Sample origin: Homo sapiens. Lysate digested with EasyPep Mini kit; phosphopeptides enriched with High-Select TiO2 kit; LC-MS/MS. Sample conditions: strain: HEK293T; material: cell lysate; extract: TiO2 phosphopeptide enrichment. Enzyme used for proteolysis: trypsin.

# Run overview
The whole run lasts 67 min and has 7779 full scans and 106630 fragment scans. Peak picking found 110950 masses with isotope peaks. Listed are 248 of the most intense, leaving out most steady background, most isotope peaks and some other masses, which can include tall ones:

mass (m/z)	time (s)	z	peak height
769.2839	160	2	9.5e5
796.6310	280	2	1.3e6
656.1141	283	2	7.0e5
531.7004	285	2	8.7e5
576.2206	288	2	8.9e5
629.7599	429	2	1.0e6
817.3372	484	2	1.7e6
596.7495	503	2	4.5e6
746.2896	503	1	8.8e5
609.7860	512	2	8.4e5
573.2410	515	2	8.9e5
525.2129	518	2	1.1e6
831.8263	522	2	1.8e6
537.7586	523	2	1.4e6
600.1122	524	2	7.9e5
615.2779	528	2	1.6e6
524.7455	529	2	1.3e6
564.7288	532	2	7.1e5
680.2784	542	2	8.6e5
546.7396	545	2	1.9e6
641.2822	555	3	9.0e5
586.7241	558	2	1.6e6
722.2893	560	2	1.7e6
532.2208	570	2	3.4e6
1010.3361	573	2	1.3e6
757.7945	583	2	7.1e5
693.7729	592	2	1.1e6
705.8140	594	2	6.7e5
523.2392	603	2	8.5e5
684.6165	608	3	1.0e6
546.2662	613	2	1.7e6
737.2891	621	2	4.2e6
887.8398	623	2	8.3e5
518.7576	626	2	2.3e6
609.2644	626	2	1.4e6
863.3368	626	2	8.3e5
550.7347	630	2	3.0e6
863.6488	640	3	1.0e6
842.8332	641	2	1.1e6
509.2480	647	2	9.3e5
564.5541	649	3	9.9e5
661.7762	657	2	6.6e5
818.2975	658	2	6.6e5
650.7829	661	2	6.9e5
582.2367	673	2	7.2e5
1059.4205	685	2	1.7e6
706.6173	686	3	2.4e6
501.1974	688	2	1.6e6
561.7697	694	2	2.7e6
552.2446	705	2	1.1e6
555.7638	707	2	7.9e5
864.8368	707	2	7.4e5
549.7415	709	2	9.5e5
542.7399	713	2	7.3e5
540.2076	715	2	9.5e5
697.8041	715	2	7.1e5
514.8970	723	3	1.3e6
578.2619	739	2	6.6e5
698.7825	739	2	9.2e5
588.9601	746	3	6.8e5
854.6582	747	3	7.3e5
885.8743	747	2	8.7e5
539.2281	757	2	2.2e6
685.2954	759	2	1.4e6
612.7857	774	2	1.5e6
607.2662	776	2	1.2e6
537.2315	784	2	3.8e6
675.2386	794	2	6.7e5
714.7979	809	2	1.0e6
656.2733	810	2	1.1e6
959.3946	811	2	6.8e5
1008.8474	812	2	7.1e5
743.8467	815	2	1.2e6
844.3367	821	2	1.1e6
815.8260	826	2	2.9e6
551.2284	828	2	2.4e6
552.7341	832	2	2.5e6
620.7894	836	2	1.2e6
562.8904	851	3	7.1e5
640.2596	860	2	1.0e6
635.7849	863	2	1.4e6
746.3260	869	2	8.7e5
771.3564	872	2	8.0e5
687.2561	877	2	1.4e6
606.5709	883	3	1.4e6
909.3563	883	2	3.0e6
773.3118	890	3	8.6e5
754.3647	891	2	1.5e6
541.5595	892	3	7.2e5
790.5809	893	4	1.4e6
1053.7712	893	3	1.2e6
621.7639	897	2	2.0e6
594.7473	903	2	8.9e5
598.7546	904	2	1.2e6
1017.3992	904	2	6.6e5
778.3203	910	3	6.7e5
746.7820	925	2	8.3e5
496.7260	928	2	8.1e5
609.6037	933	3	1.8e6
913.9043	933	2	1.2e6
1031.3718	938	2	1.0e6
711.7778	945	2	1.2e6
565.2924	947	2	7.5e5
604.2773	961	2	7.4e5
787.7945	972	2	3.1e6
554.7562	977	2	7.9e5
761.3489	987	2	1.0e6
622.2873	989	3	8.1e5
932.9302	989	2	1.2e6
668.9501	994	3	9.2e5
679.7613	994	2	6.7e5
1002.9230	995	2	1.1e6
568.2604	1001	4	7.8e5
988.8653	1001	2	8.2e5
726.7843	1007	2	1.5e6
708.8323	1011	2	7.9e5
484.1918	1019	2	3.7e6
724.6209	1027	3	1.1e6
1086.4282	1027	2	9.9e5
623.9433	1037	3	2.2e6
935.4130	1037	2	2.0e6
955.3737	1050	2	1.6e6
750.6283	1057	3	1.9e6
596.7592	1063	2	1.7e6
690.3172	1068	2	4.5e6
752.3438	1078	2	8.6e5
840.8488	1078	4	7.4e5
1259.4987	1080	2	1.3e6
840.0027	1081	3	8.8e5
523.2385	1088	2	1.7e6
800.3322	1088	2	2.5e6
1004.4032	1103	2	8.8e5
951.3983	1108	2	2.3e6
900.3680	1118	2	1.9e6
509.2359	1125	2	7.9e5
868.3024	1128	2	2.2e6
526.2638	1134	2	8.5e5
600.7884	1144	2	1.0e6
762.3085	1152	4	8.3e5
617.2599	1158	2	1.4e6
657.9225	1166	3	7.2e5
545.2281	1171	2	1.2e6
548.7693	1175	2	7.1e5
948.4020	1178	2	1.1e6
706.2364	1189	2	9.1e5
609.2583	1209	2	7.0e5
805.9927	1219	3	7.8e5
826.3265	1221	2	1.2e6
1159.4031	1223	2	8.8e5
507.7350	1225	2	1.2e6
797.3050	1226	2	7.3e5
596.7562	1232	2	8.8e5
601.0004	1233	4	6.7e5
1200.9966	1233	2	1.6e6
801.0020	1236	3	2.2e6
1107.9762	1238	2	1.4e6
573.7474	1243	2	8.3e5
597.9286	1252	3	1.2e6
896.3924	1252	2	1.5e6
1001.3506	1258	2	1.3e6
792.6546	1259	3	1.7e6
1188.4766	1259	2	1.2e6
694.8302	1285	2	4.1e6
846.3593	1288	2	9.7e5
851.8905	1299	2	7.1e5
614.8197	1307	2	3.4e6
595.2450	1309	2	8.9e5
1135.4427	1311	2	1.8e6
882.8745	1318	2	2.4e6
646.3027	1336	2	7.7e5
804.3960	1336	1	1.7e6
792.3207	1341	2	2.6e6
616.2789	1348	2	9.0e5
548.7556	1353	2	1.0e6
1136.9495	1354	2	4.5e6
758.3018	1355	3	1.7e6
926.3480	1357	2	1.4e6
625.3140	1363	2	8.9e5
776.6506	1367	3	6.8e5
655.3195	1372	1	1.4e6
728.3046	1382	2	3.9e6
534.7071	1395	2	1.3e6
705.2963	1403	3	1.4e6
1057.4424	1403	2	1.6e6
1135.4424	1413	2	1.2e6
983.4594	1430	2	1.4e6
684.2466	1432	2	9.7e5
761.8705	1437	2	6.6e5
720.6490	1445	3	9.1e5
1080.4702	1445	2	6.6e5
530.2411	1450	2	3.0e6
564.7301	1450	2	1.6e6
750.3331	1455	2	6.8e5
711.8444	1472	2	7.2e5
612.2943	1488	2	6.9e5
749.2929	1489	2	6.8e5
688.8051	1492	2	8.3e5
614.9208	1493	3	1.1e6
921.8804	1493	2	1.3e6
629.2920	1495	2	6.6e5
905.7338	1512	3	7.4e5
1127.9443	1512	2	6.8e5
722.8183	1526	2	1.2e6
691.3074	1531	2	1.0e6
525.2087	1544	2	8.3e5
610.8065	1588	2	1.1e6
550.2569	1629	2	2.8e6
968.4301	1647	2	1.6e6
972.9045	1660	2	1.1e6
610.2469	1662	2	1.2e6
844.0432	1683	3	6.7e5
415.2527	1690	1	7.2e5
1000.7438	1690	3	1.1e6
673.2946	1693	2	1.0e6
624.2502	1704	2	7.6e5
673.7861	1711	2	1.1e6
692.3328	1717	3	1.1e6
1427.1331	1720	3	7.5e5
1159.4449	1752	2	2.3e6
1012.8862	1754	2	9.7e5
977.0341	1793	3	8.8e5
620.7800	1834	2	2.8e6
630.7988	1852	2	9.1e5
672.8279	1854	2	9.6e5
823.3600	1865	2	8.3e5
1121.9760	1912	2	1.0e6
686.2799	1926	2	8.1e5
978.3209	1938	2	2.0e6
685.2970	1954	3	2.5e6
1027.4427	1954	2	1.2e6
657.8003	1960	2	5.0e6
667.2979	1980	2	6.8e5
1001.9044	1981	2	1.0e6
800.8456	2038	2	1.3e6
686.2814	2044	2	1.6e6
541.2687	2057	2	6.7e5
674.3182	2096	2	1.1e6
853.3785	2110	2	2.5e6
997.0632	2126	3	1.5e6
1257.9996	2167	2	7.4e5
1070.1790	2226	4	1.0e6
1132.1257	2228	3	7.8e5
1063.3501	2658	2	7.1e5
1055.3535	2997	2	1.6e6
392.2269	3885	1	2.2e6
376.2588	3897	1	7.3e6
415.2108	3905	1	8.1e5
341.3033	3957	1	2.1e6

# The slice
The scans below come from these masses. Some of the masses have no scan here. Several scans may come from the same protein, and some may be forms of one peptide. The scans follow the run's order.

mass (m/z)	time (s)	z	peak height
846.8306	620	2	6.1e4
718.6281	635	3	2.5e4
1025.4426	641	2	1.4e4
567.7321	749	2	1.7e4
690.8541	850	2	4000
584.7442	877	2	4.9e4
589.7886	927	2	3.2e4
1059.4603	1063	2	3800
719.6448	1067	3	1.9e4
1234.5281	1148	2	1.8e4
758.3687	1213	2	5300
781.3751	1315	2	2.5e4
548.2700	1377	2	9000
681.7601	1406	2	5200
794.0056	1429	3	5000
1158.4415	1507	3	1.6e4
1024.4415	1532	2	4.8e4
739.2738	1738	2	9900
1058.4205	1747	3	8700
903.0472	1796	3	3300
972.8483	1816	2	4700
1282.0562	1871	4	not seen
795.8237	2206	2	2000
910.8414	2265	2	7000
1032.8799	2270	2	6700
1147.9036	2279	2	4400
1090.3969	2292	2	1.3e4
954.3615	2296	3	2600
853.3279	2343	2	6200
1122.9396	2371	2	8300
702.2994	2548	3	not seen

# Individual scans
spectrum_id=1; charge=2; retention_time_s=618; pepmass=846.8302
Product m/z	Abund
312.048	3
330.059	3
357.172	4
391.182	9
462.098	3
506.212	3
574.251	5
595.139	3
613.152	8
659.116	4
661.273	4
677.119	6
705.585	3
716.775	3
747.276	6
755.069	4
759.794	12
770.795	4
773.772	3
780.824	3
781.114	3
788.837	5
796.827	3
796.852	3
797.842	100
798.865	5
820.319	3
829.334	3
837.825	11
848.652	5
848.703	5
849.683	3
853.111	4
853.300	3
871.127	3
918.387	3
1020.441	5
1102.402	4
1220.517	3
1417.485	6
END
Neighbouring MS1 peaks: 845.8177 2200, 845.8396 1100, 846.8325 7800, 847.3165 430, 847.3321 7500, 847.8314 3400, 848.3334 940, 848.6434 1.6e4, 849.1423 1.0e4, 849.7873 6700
Annotation:
ion	m/z
y3 +DEK	391.182
y4 +D	506.212
y9	1102.402
y13 2+	759.794
b10	1020.441
b13 +S[Phospho]DD	1417.485
b14 2+ +E	773.772
y7-H3PO4	747.276
b4-H2O	357.172
parent-H3PO4 2+	797.842
parent-H2O 2+	837.825
Ranking: {"SSSISEEKGDS[Phospho]DDEK": "99%"}
Source protein: Apoptotic chromatin condensation inducer in the nucleus (ACIN1, Q9UKV3)

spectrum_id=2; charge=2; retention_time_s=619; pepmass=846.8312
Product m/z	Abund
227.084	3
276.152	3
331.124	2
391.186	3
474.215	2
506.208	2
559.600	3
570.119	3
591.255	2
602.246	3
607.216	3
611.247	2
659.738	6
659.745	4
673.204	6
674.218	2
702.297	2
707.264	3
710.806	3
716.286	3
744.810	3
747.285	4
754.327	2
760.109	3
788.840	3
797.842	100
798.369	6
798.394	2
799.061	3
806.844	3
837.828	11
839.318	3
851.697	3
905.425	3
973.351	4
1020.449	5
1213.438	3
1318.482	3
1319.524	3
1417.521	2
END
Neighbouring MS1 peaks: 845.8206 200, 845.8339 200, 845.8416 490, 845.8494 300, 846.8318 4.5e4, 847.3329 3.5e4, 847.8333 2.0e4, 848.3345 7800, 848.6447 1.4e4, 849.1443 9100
The same precursor as scan 1 and at about the same time. The peaks in common include that scan's b10, y3 and y4.
Annotation:
ion	m/z
y2 +EK	276.152
y3 +D	391.186
y4 +D	506.208
y5 +S[Phospho]	673.204
y8 +KGD	973.351
y11 +SEE	1318.482
y11 2+	659.738
y12 2+ +I	716.286
b6	591.255
b9 +EKG	905.425
b10 +D	1020.449
b13 +S[Phospho]DD	1417.521
y7-H3PO4	747.285
y10-H2O	1213.438
y10-H2O 2+	607.216
y12-H2O 2+	707.264
y13-H3PO4 2+	710.806
y14-H3PO4 2+	754.327
b7-H2O	702.297
b13-H3PO4	1319.524
parent-H3PO4 2+	797.842
parent-H2O 2+	837.828
Ranking: {"SSSISEEKGDS[Phospho]DDEK": "99%"}
Source protein: Apoptotic chromatin condensation inducer in the nucleus (ACIN1, Q9UKV3)

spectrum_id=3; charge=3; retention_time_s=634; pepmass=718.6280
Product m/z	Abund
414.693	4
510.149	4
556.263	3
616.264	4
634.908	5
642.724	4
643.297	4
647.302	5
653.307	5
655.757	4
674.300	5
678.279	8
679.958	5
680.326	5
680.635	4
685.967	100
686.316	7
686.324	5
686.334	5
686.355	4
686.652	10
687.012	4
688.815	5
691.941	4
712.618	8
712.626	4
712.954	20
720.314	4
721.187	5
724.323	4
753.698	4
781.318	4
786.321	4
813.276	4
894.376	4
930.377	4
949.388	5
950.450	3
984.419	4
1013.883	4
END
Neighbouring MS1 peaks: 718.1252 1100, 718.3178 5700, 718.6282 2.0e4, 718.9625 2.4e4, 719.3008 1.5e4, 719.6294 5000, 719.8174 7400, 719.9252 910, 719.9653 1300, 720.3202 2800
Annotation:
ion	m/z
y11 2+	678.279
y13 2+ +SE	786.321
b14 2+	813.276
y7-H3PO4 2+	414.693
b7-H2O	781.318
parent-H3PO4 3+	685.967
parent-H2O 3+	712.626
parent-NH3 3+	712.954
Ranking: {"KS[Phospho]SSISEEKGDS[Phospho]DDEKPR": "20%", "KSSS[Phospho]ISEEKGDS[Phospho]DDEKPR": "15%", "KSS[Phospho]SISEEKGDS[Phospho]DDEKPR": "15%"}
Source protein: Apoptotic chromatin condensation inducer in the nucleus (ACIN1, Q9UKV3), if the peptide is right

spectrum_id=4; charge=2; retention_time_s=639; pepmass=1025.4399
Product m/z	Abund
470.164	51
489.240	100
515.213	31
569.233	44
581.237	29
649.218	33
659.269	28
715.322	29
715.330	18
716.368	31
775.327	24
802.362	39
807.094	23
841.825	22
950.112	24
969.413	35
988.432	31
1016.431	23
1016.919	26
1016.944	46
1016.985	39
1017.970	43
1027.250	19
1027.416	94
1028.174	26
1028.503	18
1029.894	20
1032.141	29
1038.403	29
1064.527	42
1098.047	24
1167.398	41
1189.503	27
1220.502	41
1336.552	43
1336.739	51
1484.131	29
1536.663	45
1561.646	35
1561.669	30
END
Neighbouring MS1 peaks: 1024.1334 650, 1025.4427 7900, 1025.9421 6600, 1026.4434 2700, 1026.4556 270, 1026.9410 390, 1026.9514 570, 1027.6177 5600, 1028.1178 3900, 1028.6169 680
Annotation:
ion	m/z
y5	489.240
y8 +GNN[Deamidated]	775.327
b6	515.213
b8 +TV	715.322
b9 +S	802.362
b17	1561.646
y14-H2O 2+	659.269
y21-NH3 2+	988.432
b11-H2O	969.413
parent-H2O 2+	1016.431
parent-NH3 2+	1016.919
Ranking: {"GPSGTDTVSGQSNSGNN[Deamidated]GNNGK": "45%", "GPSGTDTVSGQ[Deamidated]SNSGNNGNNGK": "5%"}
Source protein: Trinucleotide repeat-containing gene 6B protein (TNRC6B, Q9UPQ9), if the peptide is right

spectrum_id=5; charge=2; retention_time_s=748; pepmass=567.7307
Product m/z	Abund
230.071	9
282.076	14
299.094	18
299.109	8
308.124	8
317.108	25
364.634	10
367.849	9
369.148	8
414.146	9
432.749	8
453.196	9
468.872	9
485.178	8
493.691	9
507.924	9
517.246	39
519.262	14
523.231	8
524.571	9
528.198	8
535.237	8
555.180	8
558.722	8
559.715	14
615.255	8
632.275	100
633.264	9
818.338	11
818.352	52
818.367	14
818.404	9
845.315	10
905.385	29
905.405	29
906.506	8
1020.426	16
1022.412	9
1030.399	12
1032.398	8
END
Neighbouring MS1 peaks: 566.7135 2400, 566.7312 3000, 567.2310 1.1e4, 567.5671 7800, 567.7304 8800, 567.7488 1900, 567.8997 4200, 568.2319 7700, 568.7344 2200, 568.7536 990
Annotation:
ion	m/z
y4	517.246
y5 +D	632.275
y6 +W	818.352
y7 +S	905.385
y7 2+	453.196
b3 +NDS	317.108
y5-NH3 2+	308.124
b3-H2O	299.094
b4-H2O	485.178
parent-H2O 2+	558.722
Ranking: {"NDSWDNNNR": "99%"}
Source protein: Trinucleotide repeat-containing gene 6B protein (TNRC6B, Q9UPQ9)

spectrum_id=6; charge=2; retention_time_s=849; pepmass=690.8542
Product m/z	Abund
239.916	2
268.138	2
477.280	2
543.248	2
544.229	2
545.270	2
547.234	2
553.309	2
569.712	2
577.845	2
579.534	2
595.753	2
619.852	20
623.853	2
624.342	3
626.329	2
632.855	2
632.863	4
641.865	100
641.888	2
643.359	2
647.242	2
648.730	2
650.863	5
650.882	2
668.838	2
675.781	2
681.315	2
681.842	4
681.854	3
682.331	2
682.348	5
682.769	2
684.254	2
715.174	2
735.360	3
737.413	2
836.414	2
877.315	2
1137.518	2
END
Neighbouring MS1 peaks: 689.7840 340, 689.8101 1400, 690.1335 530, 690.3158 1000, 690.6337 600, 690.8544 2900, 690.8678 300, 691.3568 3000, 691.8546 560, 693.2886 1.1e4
Annotation: -
Ranking: no confident match

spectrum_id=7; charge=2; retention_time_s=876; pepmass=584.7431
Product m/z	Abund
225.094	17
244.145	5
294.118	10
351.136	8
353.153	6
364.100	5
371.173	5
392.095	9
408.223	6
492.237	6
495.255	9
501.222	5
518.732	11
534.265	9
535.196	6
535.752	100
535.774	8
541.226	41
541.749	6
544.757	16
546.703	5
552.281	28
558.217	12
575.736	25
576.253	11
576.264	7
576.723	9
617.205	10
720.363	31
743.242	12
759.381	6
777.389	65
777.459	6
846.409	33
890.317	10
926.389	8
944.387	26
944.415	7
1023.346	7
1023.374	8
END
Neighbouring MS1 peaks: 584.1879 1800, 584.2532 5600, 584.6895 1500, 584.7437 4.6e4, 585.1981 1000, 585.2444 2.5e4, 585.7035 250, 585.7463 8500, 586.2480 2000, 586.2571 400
Annotation:
ion	m/z
y3 +FNK	408.223
y4 +S	495.255
y5 +G	552.281
y7 +PA	720.363
y8 +G	777.389
y9 +S[Phospho]	944.387
y10 2+ +H	541.226
b2 +SH	225.094
b3 +S[Phospho]	392.095
b6 +GPA	617.205
y5-H2O	534.265
y8-H2O	759.381
y9-H3PO4	846.409
y10-H3PO4 2+	492.237
b3-H3PO4	294.118
b4-H3PO4	351.136
b7-H3PO4	576.253
b8-H2O	743.242
b9-H2O	890.317
a3	364.100
parent-H3PO4 2+	535.752
parent-H2O 2+	575.736
Ranking: {"SHS[Phospho]GPAGSFNK": "99%"}
Source protein: ERBB receptor feedback inhibitor 1 (ERRFI1, Q9UJM3)

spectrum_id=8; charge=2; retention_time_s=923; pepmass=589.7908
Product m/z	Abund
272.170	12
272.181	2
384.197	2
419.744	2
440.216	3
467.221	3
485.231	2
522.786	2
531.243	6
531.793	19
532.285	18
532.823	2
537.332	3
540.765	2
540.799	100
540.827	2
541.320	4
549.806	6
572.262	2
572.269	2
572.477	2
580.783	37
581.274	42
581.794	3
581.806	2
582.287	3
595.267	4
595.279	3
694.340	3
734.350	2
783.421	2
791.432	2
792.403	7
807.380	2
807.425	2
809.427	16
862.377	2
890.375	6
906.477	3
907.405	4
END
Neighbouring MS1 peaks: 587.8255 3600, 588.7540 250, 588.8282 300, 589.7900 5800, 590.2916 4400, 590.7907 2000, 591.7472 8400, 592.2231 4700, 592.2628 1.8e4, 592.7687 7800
Annotation:
ion	m/z
y2 +PR	272.170
y4 +RS[Phospho]	595.267
y5 +V	694.340
y6 +I	807.425
b4	485.231
b7 +VRS[Phospho]	907.405
y7-H3PO4 2+	419.744
b4-H2O	467.221
b7-H3PO4	809.427
b7-NH3	890.375
b8-H3PO4	906.477
parent-H3PO4 2+	540.799
parent-H2O 2+	580.783
parent-NH3 2+	581.274
Ranking: {"QNEIVRS[Phospho]PR": "99%"}
Source protein: Oxysterol-binding protein-related protein 6 (OSBPL6, Q9BZF3)

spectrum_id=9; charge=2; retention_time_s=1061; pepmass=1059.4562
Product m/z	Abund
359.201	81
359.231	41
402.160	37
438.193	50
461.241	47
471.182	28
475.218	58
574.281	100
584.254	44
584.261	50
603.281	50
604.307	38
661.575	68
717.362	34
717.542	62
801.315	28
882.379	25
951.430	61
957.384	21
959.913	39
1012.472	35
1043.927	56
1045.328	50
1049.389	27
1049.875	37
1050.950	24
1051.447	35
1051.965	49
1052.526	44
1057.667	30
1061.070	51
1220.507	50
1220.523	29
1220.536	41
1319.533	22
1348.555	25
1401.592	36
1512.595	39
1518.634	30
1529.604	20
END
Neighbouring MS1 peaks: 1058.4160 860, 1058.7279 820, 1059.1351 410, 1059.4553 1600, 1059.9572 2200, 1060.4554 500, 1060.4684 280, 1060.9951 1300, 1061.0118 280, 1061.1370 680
Annotation:
ion	m/z
y3 +PSR	359.201
y6 +QET	717.362
y11	1348.555
b13	1401.592
b14 +Q	1529.604
b6-H2O	584.261
b9-NH3	882.379
b14-NH3	1512.595
parent-NH3 2+	1050.950
parent-NH3 2+ isotope	1051.447
Ranking: {"LSEGSQPAEEEEDQETPSR": "60%"}
Source protein: Apoptotic chromatin condensation inducer in the nucleus (ACIN1, Q9UKV3), if the peptide is right

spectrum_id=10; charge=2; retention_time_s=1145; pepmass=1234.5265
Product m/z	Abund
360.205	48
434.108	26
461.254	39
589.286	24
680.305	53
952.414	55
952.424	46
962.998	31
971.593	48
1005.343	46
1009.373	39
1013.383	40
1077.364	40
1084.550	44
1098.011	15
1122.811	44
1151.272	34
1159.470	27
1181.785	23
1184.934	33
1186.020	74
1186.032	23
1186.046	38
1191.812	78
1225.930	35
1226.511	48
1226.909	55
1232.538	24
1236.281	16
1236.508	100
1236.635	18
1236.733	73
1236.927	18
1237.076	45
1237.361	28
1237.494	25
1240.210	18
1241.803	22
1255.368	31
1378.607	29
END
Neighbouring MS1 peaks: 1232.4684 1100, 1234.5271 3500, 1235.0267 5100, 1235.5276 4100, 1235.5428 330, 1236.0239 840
Annotation:
ion	m/z
y5	589.286
b6	680.305
b9 +GSQ	952.414
b13	1378.607
b12-NH3	1232.538
Ranking: {"AAKLS[Phospho]EGSQPAEEEEDQETPSR": "50%", "AAKLSEGS[Phospho]QPAEEEEDQETPSR": "5%"}
Source protein: Apoptotic chromatin condensation inducer in the nucleus (ACIN1, Q9UKV3), if the peptide is right

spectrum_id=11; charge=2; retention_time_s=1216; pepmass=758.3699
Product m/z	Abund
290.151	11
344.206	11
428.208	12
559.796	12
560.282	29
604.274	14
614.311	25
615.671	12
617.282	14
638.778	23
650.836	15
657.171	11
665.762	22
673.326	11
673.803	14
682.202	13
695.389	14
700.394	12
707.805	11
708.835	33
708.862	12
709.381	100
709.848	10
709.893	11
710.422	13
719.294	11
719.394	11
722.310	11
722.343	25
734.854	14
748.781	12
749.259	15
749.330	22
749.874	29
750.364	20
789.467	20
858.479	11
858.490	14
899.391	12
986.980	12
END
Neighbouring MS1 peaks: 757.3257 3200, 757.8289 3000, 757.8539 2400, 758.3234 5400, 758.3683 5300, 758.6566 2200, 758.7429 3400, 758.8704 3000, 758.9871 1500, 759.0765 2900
Annotation:
ion	m/z
y5	560.282
y12 2+	708.835
b7	789.467
b8-H3PO4	858.479
parent-H3PO4 2+	709.381
Ranking: {"VPPREPLS[Phospho]PSNSR": "90%"}
Source protein: ERBB receptor feedback inhibitor 1 (ERRFI1, Q9UJM3)

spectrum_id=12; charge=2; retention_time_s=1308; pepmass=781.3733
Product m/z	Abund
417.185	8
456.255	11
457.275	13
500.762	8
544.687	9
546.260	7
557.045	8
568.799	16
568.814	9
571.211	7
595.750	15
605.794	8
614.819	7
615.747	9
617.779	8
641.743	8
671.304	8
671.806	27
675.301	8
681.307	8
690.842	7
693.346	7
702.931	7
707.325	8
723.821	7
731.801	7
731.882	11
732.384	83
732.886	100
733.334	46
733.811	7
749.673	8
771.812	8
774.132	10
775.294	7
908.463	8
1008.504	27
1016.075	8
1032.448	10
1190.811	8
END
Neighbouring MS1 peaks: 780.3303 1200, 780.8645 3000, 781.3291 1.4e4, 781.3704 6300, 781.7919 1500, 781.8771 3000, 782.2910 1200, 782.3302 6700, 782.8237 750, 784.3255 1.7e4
Annotation:
ion	m/z
y4	456.255
y11 2+	617.779
y12 2+ +D	675.301
y11-H3PO4 2+	568.799
b10-H3PO4	1008.504
parent-H3PO4 2+	732.384
parent-H3PO4 2+ isotope	732.886
Ranking: {"LVDVSPDRGS[Phospho]PPSR": "55%"}
Source protein: G2 and S phase-expressed protein 1 (GTSE1, Q9NYZ3), if the peptide is right

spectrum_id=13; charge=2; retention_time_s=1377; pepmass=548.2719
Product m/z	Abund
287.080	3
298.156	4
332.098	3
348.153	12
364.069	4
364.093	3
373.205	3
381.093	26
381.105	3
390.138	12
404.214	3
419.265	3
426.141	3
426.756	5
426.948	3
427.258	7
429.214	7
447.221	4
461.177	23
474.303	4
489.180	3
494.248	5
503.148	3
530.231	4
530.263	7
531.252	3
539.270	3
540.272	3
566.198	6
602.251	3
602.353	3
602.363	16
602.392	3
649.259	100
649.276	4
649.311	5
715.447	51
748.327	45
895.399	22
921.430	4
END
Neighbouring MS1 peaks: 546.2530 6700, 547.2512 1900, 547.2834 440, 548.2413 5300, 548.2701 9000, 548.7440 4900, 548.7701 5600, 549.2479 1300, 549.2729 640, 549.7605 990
Annotation:
ion	m/z
y4	474.303
y5 +Q	602.363
y6 +L	715.447
y7 2+ +H	426.756
b2 +Y[Phospho]H	381.093
b7	921.430
parent-H2O 2+	539.270
Ranking: {"Y[Phospho]HLQSVIR": "99%"}
Source protein: Proline-rich protein 12 (PRR12, Q9ULL5)

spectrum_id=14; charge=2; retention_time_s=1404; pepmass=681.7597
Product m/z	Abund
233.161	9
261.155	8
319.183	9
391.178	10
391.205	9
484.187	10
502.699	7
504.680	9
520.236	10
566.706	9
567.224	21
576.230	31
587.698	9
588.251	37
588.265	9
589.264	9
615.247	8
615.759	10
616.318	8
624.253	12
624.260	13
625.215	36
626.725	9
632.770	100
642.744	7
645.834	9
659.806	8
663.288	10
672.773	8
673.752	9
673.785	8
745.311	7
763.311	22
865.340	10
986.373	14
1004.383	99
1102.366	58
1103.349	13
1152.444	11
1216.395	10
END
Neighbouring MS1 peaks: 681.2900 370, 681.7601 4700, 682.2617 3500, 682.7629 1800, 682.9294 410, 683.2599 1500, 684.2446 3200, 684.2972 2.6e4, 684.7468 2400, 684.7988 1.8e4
Annotation:
ion	m/z
y3 +EDK	391.178
y6 +NEE	763.311
y9 +GS[Phospho]D	1102.366
y10 2+ +F	625.215
b2 +LF	261.155
b10	1216.395
y9-H3PO4	1004.383
y9-H3PO4 2+	502.699
y10-H3PO4 2+	576.230
b7-H3PO4	745.311
a2	233.161
parent-H3PO4 2+	632.770
Ranking: {"LFGS[Phospho]DNEEEDK": "99%"}
Source protein: Elongation factor 1-delta (EEF1D, P29692)

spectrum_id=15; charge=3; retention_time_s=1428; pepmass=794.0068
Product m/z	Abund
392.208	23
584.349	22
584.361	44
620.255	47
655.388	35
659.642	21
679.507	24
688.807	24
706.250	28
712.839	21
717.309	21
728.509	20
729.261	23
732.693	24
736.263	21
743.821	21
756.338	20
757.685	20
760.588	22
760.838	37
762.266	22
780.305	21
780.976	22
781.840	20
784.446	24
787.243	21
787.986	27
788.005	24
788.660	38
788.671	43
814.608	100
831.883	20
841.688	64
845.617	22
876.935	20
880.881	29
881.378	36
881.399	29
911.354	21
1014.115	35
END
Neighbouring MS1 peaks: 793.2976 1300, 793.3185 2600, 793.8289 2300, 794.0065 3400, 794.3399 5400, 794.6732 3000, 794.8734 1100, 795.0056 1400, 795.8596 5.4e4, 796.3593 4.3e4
Annotation:
ion	m/z
y6	584.349
y7 +A	655.388
y18 2+	880.881
b5	620.255
b6 +P	717.309
b12 2+	706.250
y18-H3PO4 2+	831.883
parent-H2O 3+	788.005
y18 2+ isotope	881.378
Ranking: {"QRS[Phospho]PAPGS[Phospho]PDEEGGAEAPAAGIR": "90%"}
Source protein: Synemin (SYNM, O15061)

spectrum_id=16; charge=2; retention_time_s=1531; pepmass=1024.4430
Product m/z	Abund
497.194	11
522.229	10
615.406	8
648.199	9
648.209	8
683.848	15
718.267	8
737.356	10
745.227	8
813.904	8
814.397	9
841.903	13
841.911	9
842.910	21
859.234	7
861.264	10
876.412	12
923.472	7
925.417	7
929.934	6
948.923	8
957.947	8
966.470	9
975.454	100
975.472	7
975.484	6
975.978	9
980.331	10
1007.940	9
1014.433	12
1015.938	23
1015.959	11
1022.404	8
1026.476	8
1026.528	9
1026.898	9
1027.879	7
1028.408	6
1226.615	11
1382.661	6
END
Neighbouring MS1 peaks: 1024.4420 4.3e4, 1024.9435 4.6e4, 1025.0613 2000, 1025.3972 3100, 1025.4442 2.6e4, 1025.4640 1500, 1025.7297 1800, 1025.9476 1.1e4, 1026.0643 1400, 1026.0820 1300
Annotation:
ion	m/z
y12	1226.615
y18 2+	841.911
y19 2+ +S[Phospho]	925.417
b7	648.199
b11	980.331
y14-H2O	1382.661
y19-H3PO4 2+	876.412
b10-H2O	861.264
parent-H3PO4 2+	975.454
parent-NH3 2+	1015.938
Ranking: {"[Gln->pyro-Glu]-QSS[Phospho]GPGASSGTSGDHGELVVR": "55%", "[Gln->pyro-Glu]-QSSGPGASS[Phospho]GTSGDHGELVVR": "15%", "[Gln->pyro-Glu]-QSSGPGAS[Phospho]SGTSGDHGELVVR": "10%", "[Gln->pyro-Glu]-QS[Phospho]SGPGASSGTSGDHGELVVR": "10%"}
Source protein: a variant or close relative of Elongation factor 1-delta (EEF1D, P29692)

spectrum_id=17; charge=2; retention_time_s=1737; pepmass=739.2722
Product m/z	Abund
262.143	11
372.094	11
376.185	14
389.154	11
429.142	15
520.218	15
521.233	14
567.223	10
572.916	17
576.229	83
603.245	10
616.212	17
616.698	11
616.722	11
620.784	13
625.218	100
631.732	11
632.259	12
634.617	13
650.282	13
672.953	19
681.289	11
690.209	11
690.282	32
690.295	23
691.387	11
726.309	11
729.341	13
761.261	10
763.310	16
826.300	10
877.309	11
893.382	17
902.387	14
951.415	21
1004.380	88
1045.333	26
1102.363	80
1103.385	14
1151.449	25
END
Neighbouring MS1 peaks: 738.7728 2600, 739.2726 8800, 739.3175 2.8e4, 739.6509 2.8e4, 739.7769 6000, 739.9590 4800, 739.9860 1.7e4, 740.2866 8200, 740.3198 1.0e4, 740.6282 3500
Relative to scan 14, this peptide measures about 115.03 Da heavier. Shared peaks include that scan's y6, y9 and y10 2+. Moved by the same mass: that scan's b2 to 376.185 (b3 here).
Annotation:
ion	m/z
y2 +DK	262.143
y4 +EE	520.218
y6 +NE	763.310
y8 +S[Phospho]D	1045.333
y9 +G	1102.363
y10 2+ +F	625.218
b3 +DLF	376.185
y9-H3PO4	1004.380
y10-H3PO4	1151.449
y10-H3PO4 2+	576.229
y10-H2O 2+	616.212
y10-NH3 2+	616.698
parent-H3PO4 2+	690.282
int(FGS[Phospho])	372.094
Ranking: {"DLFGS[Phospho]DNEEEDK": "99%"}
Source protein: Elongation factor 1-delta (EEF1D, P29692)

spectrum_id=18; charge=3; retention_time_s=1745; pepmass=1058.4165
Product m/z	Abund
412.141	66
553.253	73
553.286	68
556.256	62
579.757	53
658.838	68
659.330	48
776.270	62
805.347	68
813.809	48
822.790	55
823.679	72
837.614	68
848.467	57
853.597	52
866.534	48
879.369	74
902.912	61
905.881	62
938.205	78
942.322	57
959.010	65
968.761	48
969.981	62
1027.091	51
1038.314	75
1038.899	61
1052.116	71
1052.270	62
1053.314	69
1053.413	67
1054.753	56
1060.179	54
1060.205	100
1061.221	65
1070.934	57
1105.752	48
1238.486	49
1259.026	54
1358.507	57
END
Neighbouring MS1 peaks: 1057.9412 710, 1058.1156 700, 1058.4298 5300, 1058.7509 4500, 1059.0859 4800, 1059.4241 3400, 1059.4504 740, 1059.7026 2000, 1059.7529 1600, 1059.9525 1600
Annotation:
ion	m/z
y9 2+	553.253
b13 2+	776.270
b23-H3PO4 2+	1259.026
Ranking: {"HLGS[Phospho]EDDETNDEESSTEIPQFSSC[Carbamidomethyl]SHR": "35%", "HLGSEDDETNDEESSTEIPQFS[Phospho]SC[Carbamidomethyl]SHR": "5%", "HLGSEDDETNDEESSTEIPQFSS[Phospho]C[Carbamidomethyl]SHR": "5%"}
Source protein: Microtubule-associated serine/threonine-protein kinase 3 (MAST3, O60307), if the peptide is right

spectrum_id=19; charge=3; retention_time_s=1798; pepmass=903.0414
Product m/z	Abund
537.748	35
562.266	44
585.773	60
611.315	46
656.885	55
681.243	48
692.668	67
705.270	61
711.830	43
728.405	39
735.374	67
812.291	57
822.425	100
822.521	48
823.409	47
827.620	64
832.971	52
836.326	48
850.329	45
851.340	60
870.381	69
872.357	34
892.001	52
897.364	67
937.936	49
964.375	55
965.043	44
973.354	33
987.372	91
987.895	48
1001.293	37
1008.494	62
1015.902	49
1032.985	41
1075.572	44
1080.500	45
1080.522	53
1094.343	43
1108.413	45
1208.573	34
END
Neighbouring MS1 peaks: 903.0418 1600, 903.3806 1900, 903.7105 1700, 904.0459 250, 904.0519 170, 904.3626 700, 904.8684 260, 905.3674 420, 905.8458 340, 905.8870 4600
Annotation:
ion	m/z
y7	735.374
y8 +S	822.425
y10 +GE	1008.494
y12 +EA	1208.573
y17 2+	870.381
b15 2+	850.329
b21 2+	1108.413
b6-H3PO4	611.315
parent-NH3 3+	897.364
Ranking: {"KQET[Phospho]AAVC[Carbamidomethyl]GETDEEAGESGGEGIFR": "45%", "KQETAAVC[Carbamidomethyl]GET[Phospho]DEEAGESGGEGIFR": "45%"}
Source protein: Proline-rich protein 12 (PRR12, Q9ULL5)

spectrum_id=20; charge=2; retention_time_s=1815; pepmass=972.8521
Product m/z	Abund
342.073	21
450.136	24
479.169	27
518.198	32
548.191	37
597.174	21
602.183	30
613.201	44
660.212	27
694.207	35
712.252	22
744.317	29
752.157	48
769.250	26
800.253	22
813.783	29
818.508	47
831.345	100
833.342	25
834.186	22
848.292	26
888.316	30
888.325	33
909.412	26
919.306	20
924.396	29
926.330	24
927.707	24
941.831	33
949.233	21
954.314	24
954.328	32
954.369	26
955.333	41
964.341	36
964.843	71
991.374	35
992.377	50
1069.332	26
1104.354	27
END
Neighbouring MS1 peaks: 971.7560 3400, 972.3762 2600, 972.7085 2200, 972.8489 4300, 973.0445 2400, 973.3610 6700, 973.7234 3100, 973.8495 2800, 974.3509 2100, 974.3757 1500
Annotation:
ion	m/z
y5	744.317
y6 +S	831.345
y7 +C[Carbamidomethyl]	991.374
y11 2+	813.783
b4	479.169
b7 +C[Carbamidomethyl]EW	954.328
a7	926.330
parent-NH3 2+	964.341
parent-NH3 2+ isotope	964.843
Ranking: {"GNFC[Carbamidomethyl]C[Carbamidomethyl]EWC[Carbamidomethyl]SY[Phospho]QTPR": "65%", "GNFC[Carbamidomethyl]C[Carbamidomethyl]EWC[Carbamidomethyl]SYQT[Phospho]PR": "25%"}
Source protein: Zinc finger protein 462 (ZNF462, Q96JM2)

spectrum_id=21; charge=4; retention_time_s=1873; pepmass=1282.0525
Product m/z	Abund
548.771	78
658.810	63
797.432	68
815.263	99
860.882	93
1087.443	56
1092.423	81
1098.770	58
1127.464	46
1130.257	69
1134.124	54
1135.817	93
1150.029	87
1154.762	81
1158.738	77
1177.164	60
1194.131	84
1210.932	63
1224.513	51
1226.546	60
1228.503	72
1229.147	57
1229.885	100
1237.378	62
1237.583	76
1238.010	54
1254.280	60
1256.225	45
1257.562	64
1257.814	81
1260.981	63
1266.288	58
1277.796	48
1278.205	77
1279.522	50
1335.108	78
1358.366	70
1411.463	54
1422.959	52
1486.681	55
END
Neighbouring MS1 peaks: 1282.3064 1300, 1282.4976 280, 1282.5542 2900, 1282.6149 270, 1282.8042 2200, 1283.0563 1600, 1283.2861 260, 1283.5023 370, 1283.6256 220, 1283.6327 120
Annotation: -
Ranking: none found

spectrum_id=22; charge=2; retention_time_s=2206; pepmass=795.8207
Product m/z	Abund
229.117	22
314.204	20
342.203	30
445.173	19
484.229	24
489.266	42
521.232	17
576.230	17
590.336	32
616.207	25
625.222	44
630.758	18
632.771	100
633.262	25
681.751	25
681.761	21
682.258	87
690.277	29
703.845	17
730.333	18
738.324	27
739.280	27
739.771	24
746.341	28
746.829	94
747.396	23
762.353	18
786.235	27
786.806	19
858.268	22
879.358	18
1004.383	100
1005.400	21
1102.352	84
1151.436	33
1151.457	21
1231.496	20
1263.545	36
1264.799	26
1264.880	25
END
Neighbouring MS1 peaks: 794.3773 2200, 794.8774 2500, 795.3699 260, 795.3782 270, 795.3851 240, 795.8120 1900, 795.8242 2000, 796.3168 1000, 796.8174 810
Compared with scan 14, the neutral mass is about 228.12 Da heavier. Recurring here: that scan's y9 and y10 2+. Shifted by that mass: scan 14's b2 to 489.266 (b4 here).
Annotation:
ion	m/z
y9	1102.352
y10 2+ +F	625.222
y11 2+ +L	681.761
y12 2+ +D	739.280
b2 +ID	229.117
b3 +L	342.203
b4 +F	489.266
y9-H3PO4	1004.383
y10-H3PO4	1151.457
y10-H3PO4 2+	576.230
y10-H2O 2+	616.207
y11-H3PO4 2+	632.771
y12-H3PO4 2+	690.277
b7-H3PO4	730.333
b11-H3PO4	1231.496
a3	314.204
parent-H3PO4 2+	746.829
parent-H2O 2+	786.806
Ranking: {"IDLFGS[Phospho]DNEEEDK": "99%"}
Source protein: Elongation factor 1-delta (EEF1D, P29692)

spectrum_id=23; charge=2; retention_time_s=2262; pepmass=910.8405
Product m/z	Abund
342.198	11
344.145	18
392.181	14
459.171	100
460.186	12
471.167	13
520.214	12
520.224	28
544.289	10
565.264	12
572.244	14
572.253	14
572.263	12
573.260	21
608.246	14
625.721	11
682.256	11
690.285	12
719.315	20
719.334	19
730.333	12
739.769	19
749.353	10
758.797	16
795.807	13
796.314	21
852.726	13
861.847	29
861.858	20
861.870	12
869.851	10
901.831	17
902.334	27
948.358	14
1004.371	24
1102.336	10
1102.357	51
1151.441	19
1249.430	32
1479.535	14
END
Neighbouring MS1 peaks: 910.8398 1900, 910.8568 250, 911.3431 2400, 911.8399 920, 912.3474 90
Compared with scan 22, the neutral mass is about 230.04 Da heavier. Recurring here: that scan's y9. Moved by the same mass: scan 22's b3 to 572.253 (b5 here), b4 to 719.315 (b6 here).
Annotation:
ion	m/z
y4	520.224
y9	1102.357
y10 +F	1249.430
y13 2+ +IDL	795.807
b3 +DDI	344.145
b4 +D	459.171
b5 +L	572.253
b6 +F	719.315
y9-H3PO4	1004.371
y10-H3PO4	1151.441
y12-H3PO4 2+	690.285
parent-H3PO4 2+	861.847
parent-H2O 2+	901.831
parent-NH3 2+	902.334
y13 2+ isotope	796.314
Ranking: {"DDIDLFGS[Phospho]DNEEEDK": "90%"}
Source protein: Elongation factor 1-delta (EEF1D, P29692)

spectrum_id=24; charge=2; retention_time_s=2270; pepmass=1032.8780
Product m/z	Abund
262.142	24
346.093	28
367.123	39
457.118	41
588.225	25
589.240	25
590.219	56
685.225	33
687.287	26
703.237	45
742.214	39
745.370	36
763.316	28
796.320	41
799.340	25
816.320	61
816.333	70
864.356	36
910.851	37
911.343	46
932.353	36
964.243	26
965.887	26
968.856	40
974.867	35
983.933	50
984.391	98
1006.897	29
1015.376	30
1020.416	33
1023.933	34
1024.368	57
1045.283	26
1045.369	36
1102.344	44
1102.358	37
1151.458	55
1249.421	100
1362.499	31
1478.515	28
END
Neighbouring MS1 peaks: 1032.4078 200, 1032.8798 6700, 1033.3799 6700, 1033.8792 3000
Relative to scan 23, the neutral mass is about 244.07 Da heavier. Recurring here: that scan's y9 and y10. Shifted by that mass: that scan's b3 to 588.225 (b5 here), b4 to 703.237 (b6 here), b5 to 816.320 (b7 here).
Annotation:
ion	m/z
y2 +DK	262.142
y6	763.316
y9 +GS[Phospho]D	1102.358
y10 +F	1249.421
y11 +L	1362.499
y15 2+	910.851
b5	588.225
b6 +D	703.237
b7 +L	816.320
b9 +FG	1020.416
y10-H3PO4	1151.458
b4-H2O	457.118
b6-H2O	685.225
parent-NH3 2+	1024.368
Ranking: {"EDDDIDLFGS[Phospho]DNEEEDK": "99%"}
Source protein: Elongation factor 1-delta (EEF1D, P29692)

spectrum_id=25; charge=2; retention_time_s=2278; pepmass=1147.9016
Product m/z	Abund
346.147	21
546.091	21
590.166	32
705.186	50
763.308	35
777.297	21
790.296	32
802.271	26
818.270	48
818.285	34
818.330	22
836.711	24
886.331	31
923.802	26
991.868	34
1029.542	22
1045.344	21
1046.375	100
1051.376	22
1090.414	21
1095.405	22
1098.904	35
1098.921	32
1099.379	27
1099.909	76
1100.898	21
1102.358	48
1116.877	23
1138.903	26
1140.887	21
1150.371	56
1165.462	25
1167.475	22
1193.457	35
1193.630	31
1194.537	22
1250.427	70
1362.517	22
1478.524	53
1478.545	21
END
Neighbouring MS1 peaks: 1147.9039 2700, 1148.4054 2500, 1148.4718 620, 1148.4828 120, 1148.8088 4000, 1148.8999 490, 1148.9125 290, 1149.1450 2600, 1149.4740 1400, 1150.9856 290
Relative to scan 24, this peptide measures about 230.05 Da heavier. Recurring here: scan 24's y6, y9 and y11. Moved by the same mass: scan 24's b5 to 818.270 (b7 here), b7 to 1046.375 (b9 here).
Annotation:
ion	m/z
y6	763.308
y8 +S[Phospho]D	1045.344
y9 +G	1102.358
y11 +LF	1362.517
b5	590.166
b6 +D	705.186
b7 +I	818.270
b9 +DL	1046.375
b10 +F	1193.457
a10	1165.462
parent-H3PO4 2+	1098.921
parent-H2O 2+	1138.903
Ranking: {"DDEDDDIDLFGS[Phospho]DNEEEDK": "90%"}
Source protein: Elongation factor 1-delta (EEF1D, P29692)

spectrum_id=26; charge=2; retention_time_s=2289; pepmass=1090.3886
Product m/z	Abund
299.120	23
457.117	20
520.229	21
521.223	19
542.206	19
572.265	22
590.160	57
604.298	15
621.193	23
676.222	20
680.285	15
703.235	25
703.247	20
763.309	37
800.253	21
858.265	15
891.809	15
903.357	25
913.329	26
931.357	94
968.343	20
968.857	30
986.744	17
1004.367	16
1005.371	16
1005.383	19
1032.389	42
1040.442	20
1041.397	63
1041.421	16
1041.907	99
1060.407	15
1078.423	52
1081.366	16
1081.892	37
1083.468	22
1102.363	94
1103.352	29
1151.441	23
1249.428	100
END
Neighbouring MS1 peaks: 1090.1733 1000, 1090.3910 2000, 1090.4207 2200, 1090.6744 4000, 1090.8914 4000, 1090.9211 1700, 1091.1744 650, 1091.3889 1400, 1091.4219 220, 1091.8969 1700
Against scan 24, this peptide measures about 115.02 Da heavier. Recurring here: that scan's y6, y9 and y10. Shifted by that mass: scan 24's b5 to 703.247 (b6 here), b7 to 931.357 (b8 here).
Annotation:
ion	m/z
y4	520.229
y6 +NE	763.309
y9 +GS[Phospho]D	1102.363
y10 +F	1249.428
b5	590.160
b6 +I	703.247
b8 +DL	931.357
b9 +F	1078.423
y10-H3PO4	1151.441
b4-H2O	457.117
b7-H2O	800.253
b9-H2O	1060.407
a8	903.357
parent-H3PO4 2+	1041.397
parent-NH3 2+	1081.892
parent-H3PO4 2+ isotope	1041.907
Ranking: {"DEDDDIDLFGS[Phospho]DNEEEDK": "90%"}
Source protein: Elongation factor 1-delta (EEF1D, P29692)

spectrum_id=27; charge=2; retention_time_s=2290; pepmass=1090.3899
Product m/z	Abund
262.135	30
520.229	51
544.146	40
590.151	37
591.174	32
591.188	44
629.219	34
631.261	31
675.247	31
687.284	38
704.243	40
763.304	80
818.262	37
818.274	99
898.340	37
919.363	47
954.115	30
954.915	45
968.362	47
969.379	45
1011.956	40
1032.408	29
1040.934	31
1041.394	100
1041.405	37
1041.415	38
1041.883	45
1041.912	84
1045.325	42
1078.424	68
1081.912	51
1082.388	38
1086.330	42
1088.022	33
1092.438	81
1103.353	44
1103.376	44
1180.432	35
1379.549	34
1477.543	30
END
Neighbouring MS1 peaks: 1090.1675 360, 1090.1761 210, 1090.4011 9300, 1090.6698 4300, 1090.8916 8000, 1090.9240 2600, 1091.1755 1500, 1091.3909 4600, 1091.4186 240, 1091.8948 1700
Same precursor as scan 26 and at about the same time. Shared peaks include scan 26's b5, b9, y4 and y6.
Annotation:
ion	m/z
y2 +DK	262.135
y4 +EE	520.229
y6 +NE	763.304
y8 +S[Phospho]D	1045.325
y12	1477.543
y16 2+	968.362
b5	590.151
b7 +ID	818.274
b9 +LF	1078.424
y5-H2O	631.261
y12-H3PO4	1379.549
y16-H3PO4 2+	919.363
parent-H3PO4 2+	1041.405
parent-H3PO4 2+ isotope	1041.912
Ranking: {"DEDDDIDLFGS[Phospho]DNEEEDK": "99%"}
Source protein: Elongation factor 1-delta (EEF1D, P29692)

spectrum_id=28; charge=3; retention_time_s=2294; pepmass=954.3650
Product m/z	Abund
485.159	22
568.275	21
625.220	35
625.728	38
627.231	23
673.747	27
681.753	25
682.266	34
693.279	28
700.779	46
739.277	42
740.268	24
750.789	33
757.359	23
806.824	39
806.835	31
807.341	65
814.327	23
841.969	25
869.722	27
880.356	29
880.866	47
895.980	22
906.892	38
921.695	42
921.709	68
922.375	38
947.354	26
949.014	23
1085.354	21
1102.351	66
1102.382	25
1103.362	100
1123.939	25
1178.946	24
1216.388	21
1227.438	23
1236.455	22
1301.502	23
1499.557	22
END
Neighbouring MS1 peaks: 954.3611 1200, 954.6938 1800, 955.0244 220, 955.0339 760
Compared with scan 22, the neutral mass is about 1270.45 Da heavier. Shared peaks include that scan's y9 and y11 2+. Moved by the same mass: that scan's b2 to 1499.557 (b14 here).
Annotation:
ion	m/z
y9	1102.351
y11 2+ +LF	681.753
b14	1499.557
y8-H3PO4	947.354
parent-H3PO4 3+	921.695
Ranking: {"PATPAEDDEDDDIDLFGS[Phospho]DNEEEDK": "60%"}
Source protein: Elongation factor 1-delta (EEF1D, P29692), if the peptide is right

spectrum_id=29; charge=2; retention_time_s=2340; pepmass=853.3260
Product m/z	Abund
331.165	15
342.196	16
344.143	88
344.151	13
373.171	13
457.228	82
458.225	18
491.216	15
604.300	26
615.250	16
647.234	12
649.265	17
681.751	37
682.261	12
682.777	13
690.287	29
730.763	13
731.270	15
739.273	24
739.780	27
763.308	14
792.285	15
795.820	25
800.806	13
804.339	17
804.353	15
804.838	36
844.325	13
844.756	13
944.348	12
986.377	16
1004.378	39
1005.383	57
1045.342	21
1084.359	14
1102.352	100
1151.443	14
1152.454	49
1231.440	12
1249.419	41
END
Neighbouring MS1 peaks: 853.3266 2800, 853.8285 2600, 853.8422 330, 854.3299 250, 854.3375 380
Relative to scan 22, this peptide measures about 115.01 Da heavier. Recurring here: that scan's y9, y11 2+ and y12 2+.
Annotation:
ion	m/z
y5	649.265
y6 +N	763.308
y8 +S[Phospho]D	1045.342
y9 +G	1102.352
y10 +F	1249.419
y11 2+ +L	681.751
y12 2+ +D	739.273
y13 2+ +I	795.820
b3 +DID	344.143
b4 +L	457.228
b5 +F	604.300
y3-H2O	373.171
y9-H3PO4	1004.378
y9-H2O	1084.359
y10-H3PO4	1151.443
y12-H3PO4 2+	690.287
y12-NH3 2+	730.763
parent-H3PO4 2+	804.339
parent-H2O 2+	844.325
y12-NH3 2+ isotope	731.270
y12 2+ isotope	739.780
Ranking: {"DIDLFGS[Phospho]DNEEEDK": "99%"}
Source protein: Elongation factor 1-delta (EEF1D, P29692)

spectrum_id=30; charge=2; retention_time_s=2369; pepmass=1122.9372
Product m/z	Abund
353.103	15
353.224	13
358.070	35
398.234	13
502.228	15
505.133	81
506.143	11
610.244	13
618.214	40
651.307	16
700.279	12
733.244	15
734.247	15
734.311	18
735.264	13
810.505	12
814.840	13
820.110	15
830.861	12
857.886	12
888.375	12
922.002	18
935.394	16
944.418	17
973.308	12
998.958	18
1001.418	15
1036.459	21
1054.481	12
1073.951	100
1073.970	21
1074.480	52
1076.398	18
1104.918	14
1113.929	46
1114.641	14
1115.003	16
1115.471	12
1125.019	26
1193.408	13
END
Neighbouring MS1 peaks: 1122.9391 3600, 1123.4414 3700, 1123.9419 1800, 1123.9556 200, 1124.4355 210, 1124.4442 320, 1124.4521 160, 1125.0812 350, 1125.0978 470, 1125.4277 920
Annotation:
ion	m/z
y3 +GS[Phospho]D	358.070
y4 +F	505.133
y5 +L	618.214
y6 +D	733.244
y9 +DDI	1076.398
b4	398.234
b10	1054.481
b13 2+ +DDD	700.279
b17 2+	944.418
b10-H2O	1036.459
b17-H2O 2+	935.394
parent-H3PO4 2+	1073.951
parent-H2O 2+	1113.929
Ranking: {"KPATPAEDDEDDDIDLFGS[Phospho]D": "70%"}
Source protein: Elongation factor 1-delta (EEF1D, P29692), if the peptide is right

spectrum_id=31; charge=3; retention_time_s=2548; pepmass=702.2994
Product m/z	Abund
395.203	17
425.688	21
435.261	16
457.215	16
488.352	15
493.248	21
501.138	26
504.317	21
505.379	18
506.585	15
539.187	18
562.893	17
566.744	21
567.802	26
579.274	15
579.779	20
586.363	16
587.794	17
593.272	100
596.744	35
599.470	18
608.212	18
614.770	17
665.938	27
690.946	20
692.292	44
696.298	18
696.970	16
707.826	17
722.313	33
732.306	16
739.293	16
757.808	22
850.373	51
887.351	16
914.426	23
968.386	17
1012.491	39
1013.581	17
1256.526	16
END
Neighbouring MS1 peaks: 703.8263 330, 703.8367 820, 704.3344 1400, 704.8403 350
Annotation:
ion	m/z
y5	593.272
y6 +E	722.313
y7 +Q	850.373
y7 2+	425.688
y9 2+ +VY[Phospho]	596.744
b8 2+	457.215
b9 +V	1012.491
b11 2+ +Y[Phospho]Q	692.292
b10-H3PO4 2+	579.274
b12-H3PO4 2+	707.826
parent-H2O 3+	696.298
int(Y[Phospho]QE)	501.138
b10-H3PO4 2+ isotope	579.779
Ranking: {"GILHLS[Phospho]PDVY[Phospho]QEMEASR": "90%"}
Source protein: Double-stranded RNA-binding protein Staufen homolog 2 (STAU2, Q9NUL3)

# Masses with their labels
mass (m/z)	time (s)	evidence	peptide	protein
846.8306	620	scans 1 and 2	SSSISEEKGDS[Phospho]DDEK	ACIN1
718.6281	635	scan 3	KS[Phospho]SSISEEKGDS[Phospho]DDEKPR (only a guess)	ACIN1, if the peptide is right
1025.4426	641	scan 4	GPSGTDTVSGQSNSGNN[Deamidated]GNNGK (only a guess)	TNRC6B, if the peptide is right
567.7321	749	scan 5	NDSWDNNNR	TNRC6B
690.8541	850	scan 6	unknown	-
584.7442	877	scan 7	SHS[Phospho]GPAGSFNK	ERRFI1
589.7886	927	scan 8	QNEIVRS[Phospho]PR	OSBPL6
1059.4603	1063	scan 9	LSEGSQPAEEEEDQETPSR (uncertain)	ACIN1, if the peptide is right
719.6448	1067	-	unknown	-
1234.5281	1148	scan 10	AAKLS[Phospho]EGSQPAEEEEDQETPSR (uncertain)	ACIN1, if the peptide is right
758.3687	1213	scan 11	VPPREPLS[Phospho]PSNSR	ERRFI1
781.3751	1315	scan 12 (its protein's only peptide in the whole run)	LVDVSPDRGS[Phospho]PPSR (uncertain)	GTSE1, if the peptide is right (rests on one peptide)
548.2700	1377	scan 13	Y[Phospho]HLQSVIR	PRR12
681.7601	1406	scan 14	LFGS[Phospho]DNEEEDK	EEF1D
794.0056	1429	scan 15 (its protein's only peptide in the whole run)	QRS[Phospho]PAPGS[Phospho]PDEEGGAEAPAAGIR	SYNM (rests on one peptide)
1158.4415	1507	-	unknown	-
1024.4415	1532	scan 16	[Gln->pyro-Glu]-QSS[Phospho]GPGASSGTSGDHGELVVR (site uncertain)	a variant or close relative of EEF1D
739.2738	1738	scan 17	DLFGS[Phospho]DNEEEDK	EEF1D
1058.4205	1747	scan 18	HLGS[Phospho]EDDETNDEESSTEIPQFSSC[Carbamidomethyl]SHR (only a guess)	MAST3, if the peptide is right
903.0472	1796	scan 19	KQET[Phospho]AAVC[Carbamidomethyl]GETDEEAGESGGEGIFR (site uncertain)	PRR12
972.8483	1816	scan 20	GNFC[Carbamidomethyl]C[Carbamidomethyl]EWC[Carbamidomethyl]SY[Phospho]QTPR (site uncertain)	ZNF462
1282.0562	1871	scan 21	unknown	-
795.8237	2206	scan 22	IDLFGS[Phospho]DNEEEDK	EEF1D
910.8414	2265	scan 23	DDIDLFGS[Phospho]DNEEEDK	EEF1D
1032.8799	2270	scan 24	EDDDIDLFGS[Phospho]DNEEEDK	EEF1D
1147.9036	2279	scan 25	DDEDDDIDLFGS[Phospho]DNEEEDK	EEF1D
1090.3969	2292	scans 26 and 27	DEDDDIDLFGS[Phospho]DNEEEDK	EEF1D
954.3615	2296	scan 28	PATPAEDDEDDDIDLFGS[Phospho]DNEEEDK (uncertain)	EEF1D, if the peptide is right
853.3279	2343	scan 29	DIDLFGS[Phospho]DNEEEDK	EEF1D
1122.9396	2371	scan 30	KPATPAEDDEDDDIDLFGS[Phospho]D (uncertain)	EEF1D, if the peptide is right
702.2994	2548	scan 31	GILHLS[Phospho]PDVY[Phospho]QEMEASR	STAU2

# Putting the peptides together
- Scans 7 and 11: 2 peptides of ERBB receptor feedback inhibitor 1 (ERRFI1, Q9UJM3). These scans cover residues 249-259 and 319-331 of its 462 residues.
- Scans 13 and 19: 2 peptides of Proline-rich protein 12 (PRR12, Q9ULL5). These scans cover residues 698-705 and 1551-1575 of its 2036 residues.
- Scans 14, 16, 17, 22, 23, 24, 25, 26, 27 and 29: 9 peptides of Elongation factor 1-delta (EEF1D, P29692) or of its close relatives. Scans 28 and 30 may belong here too.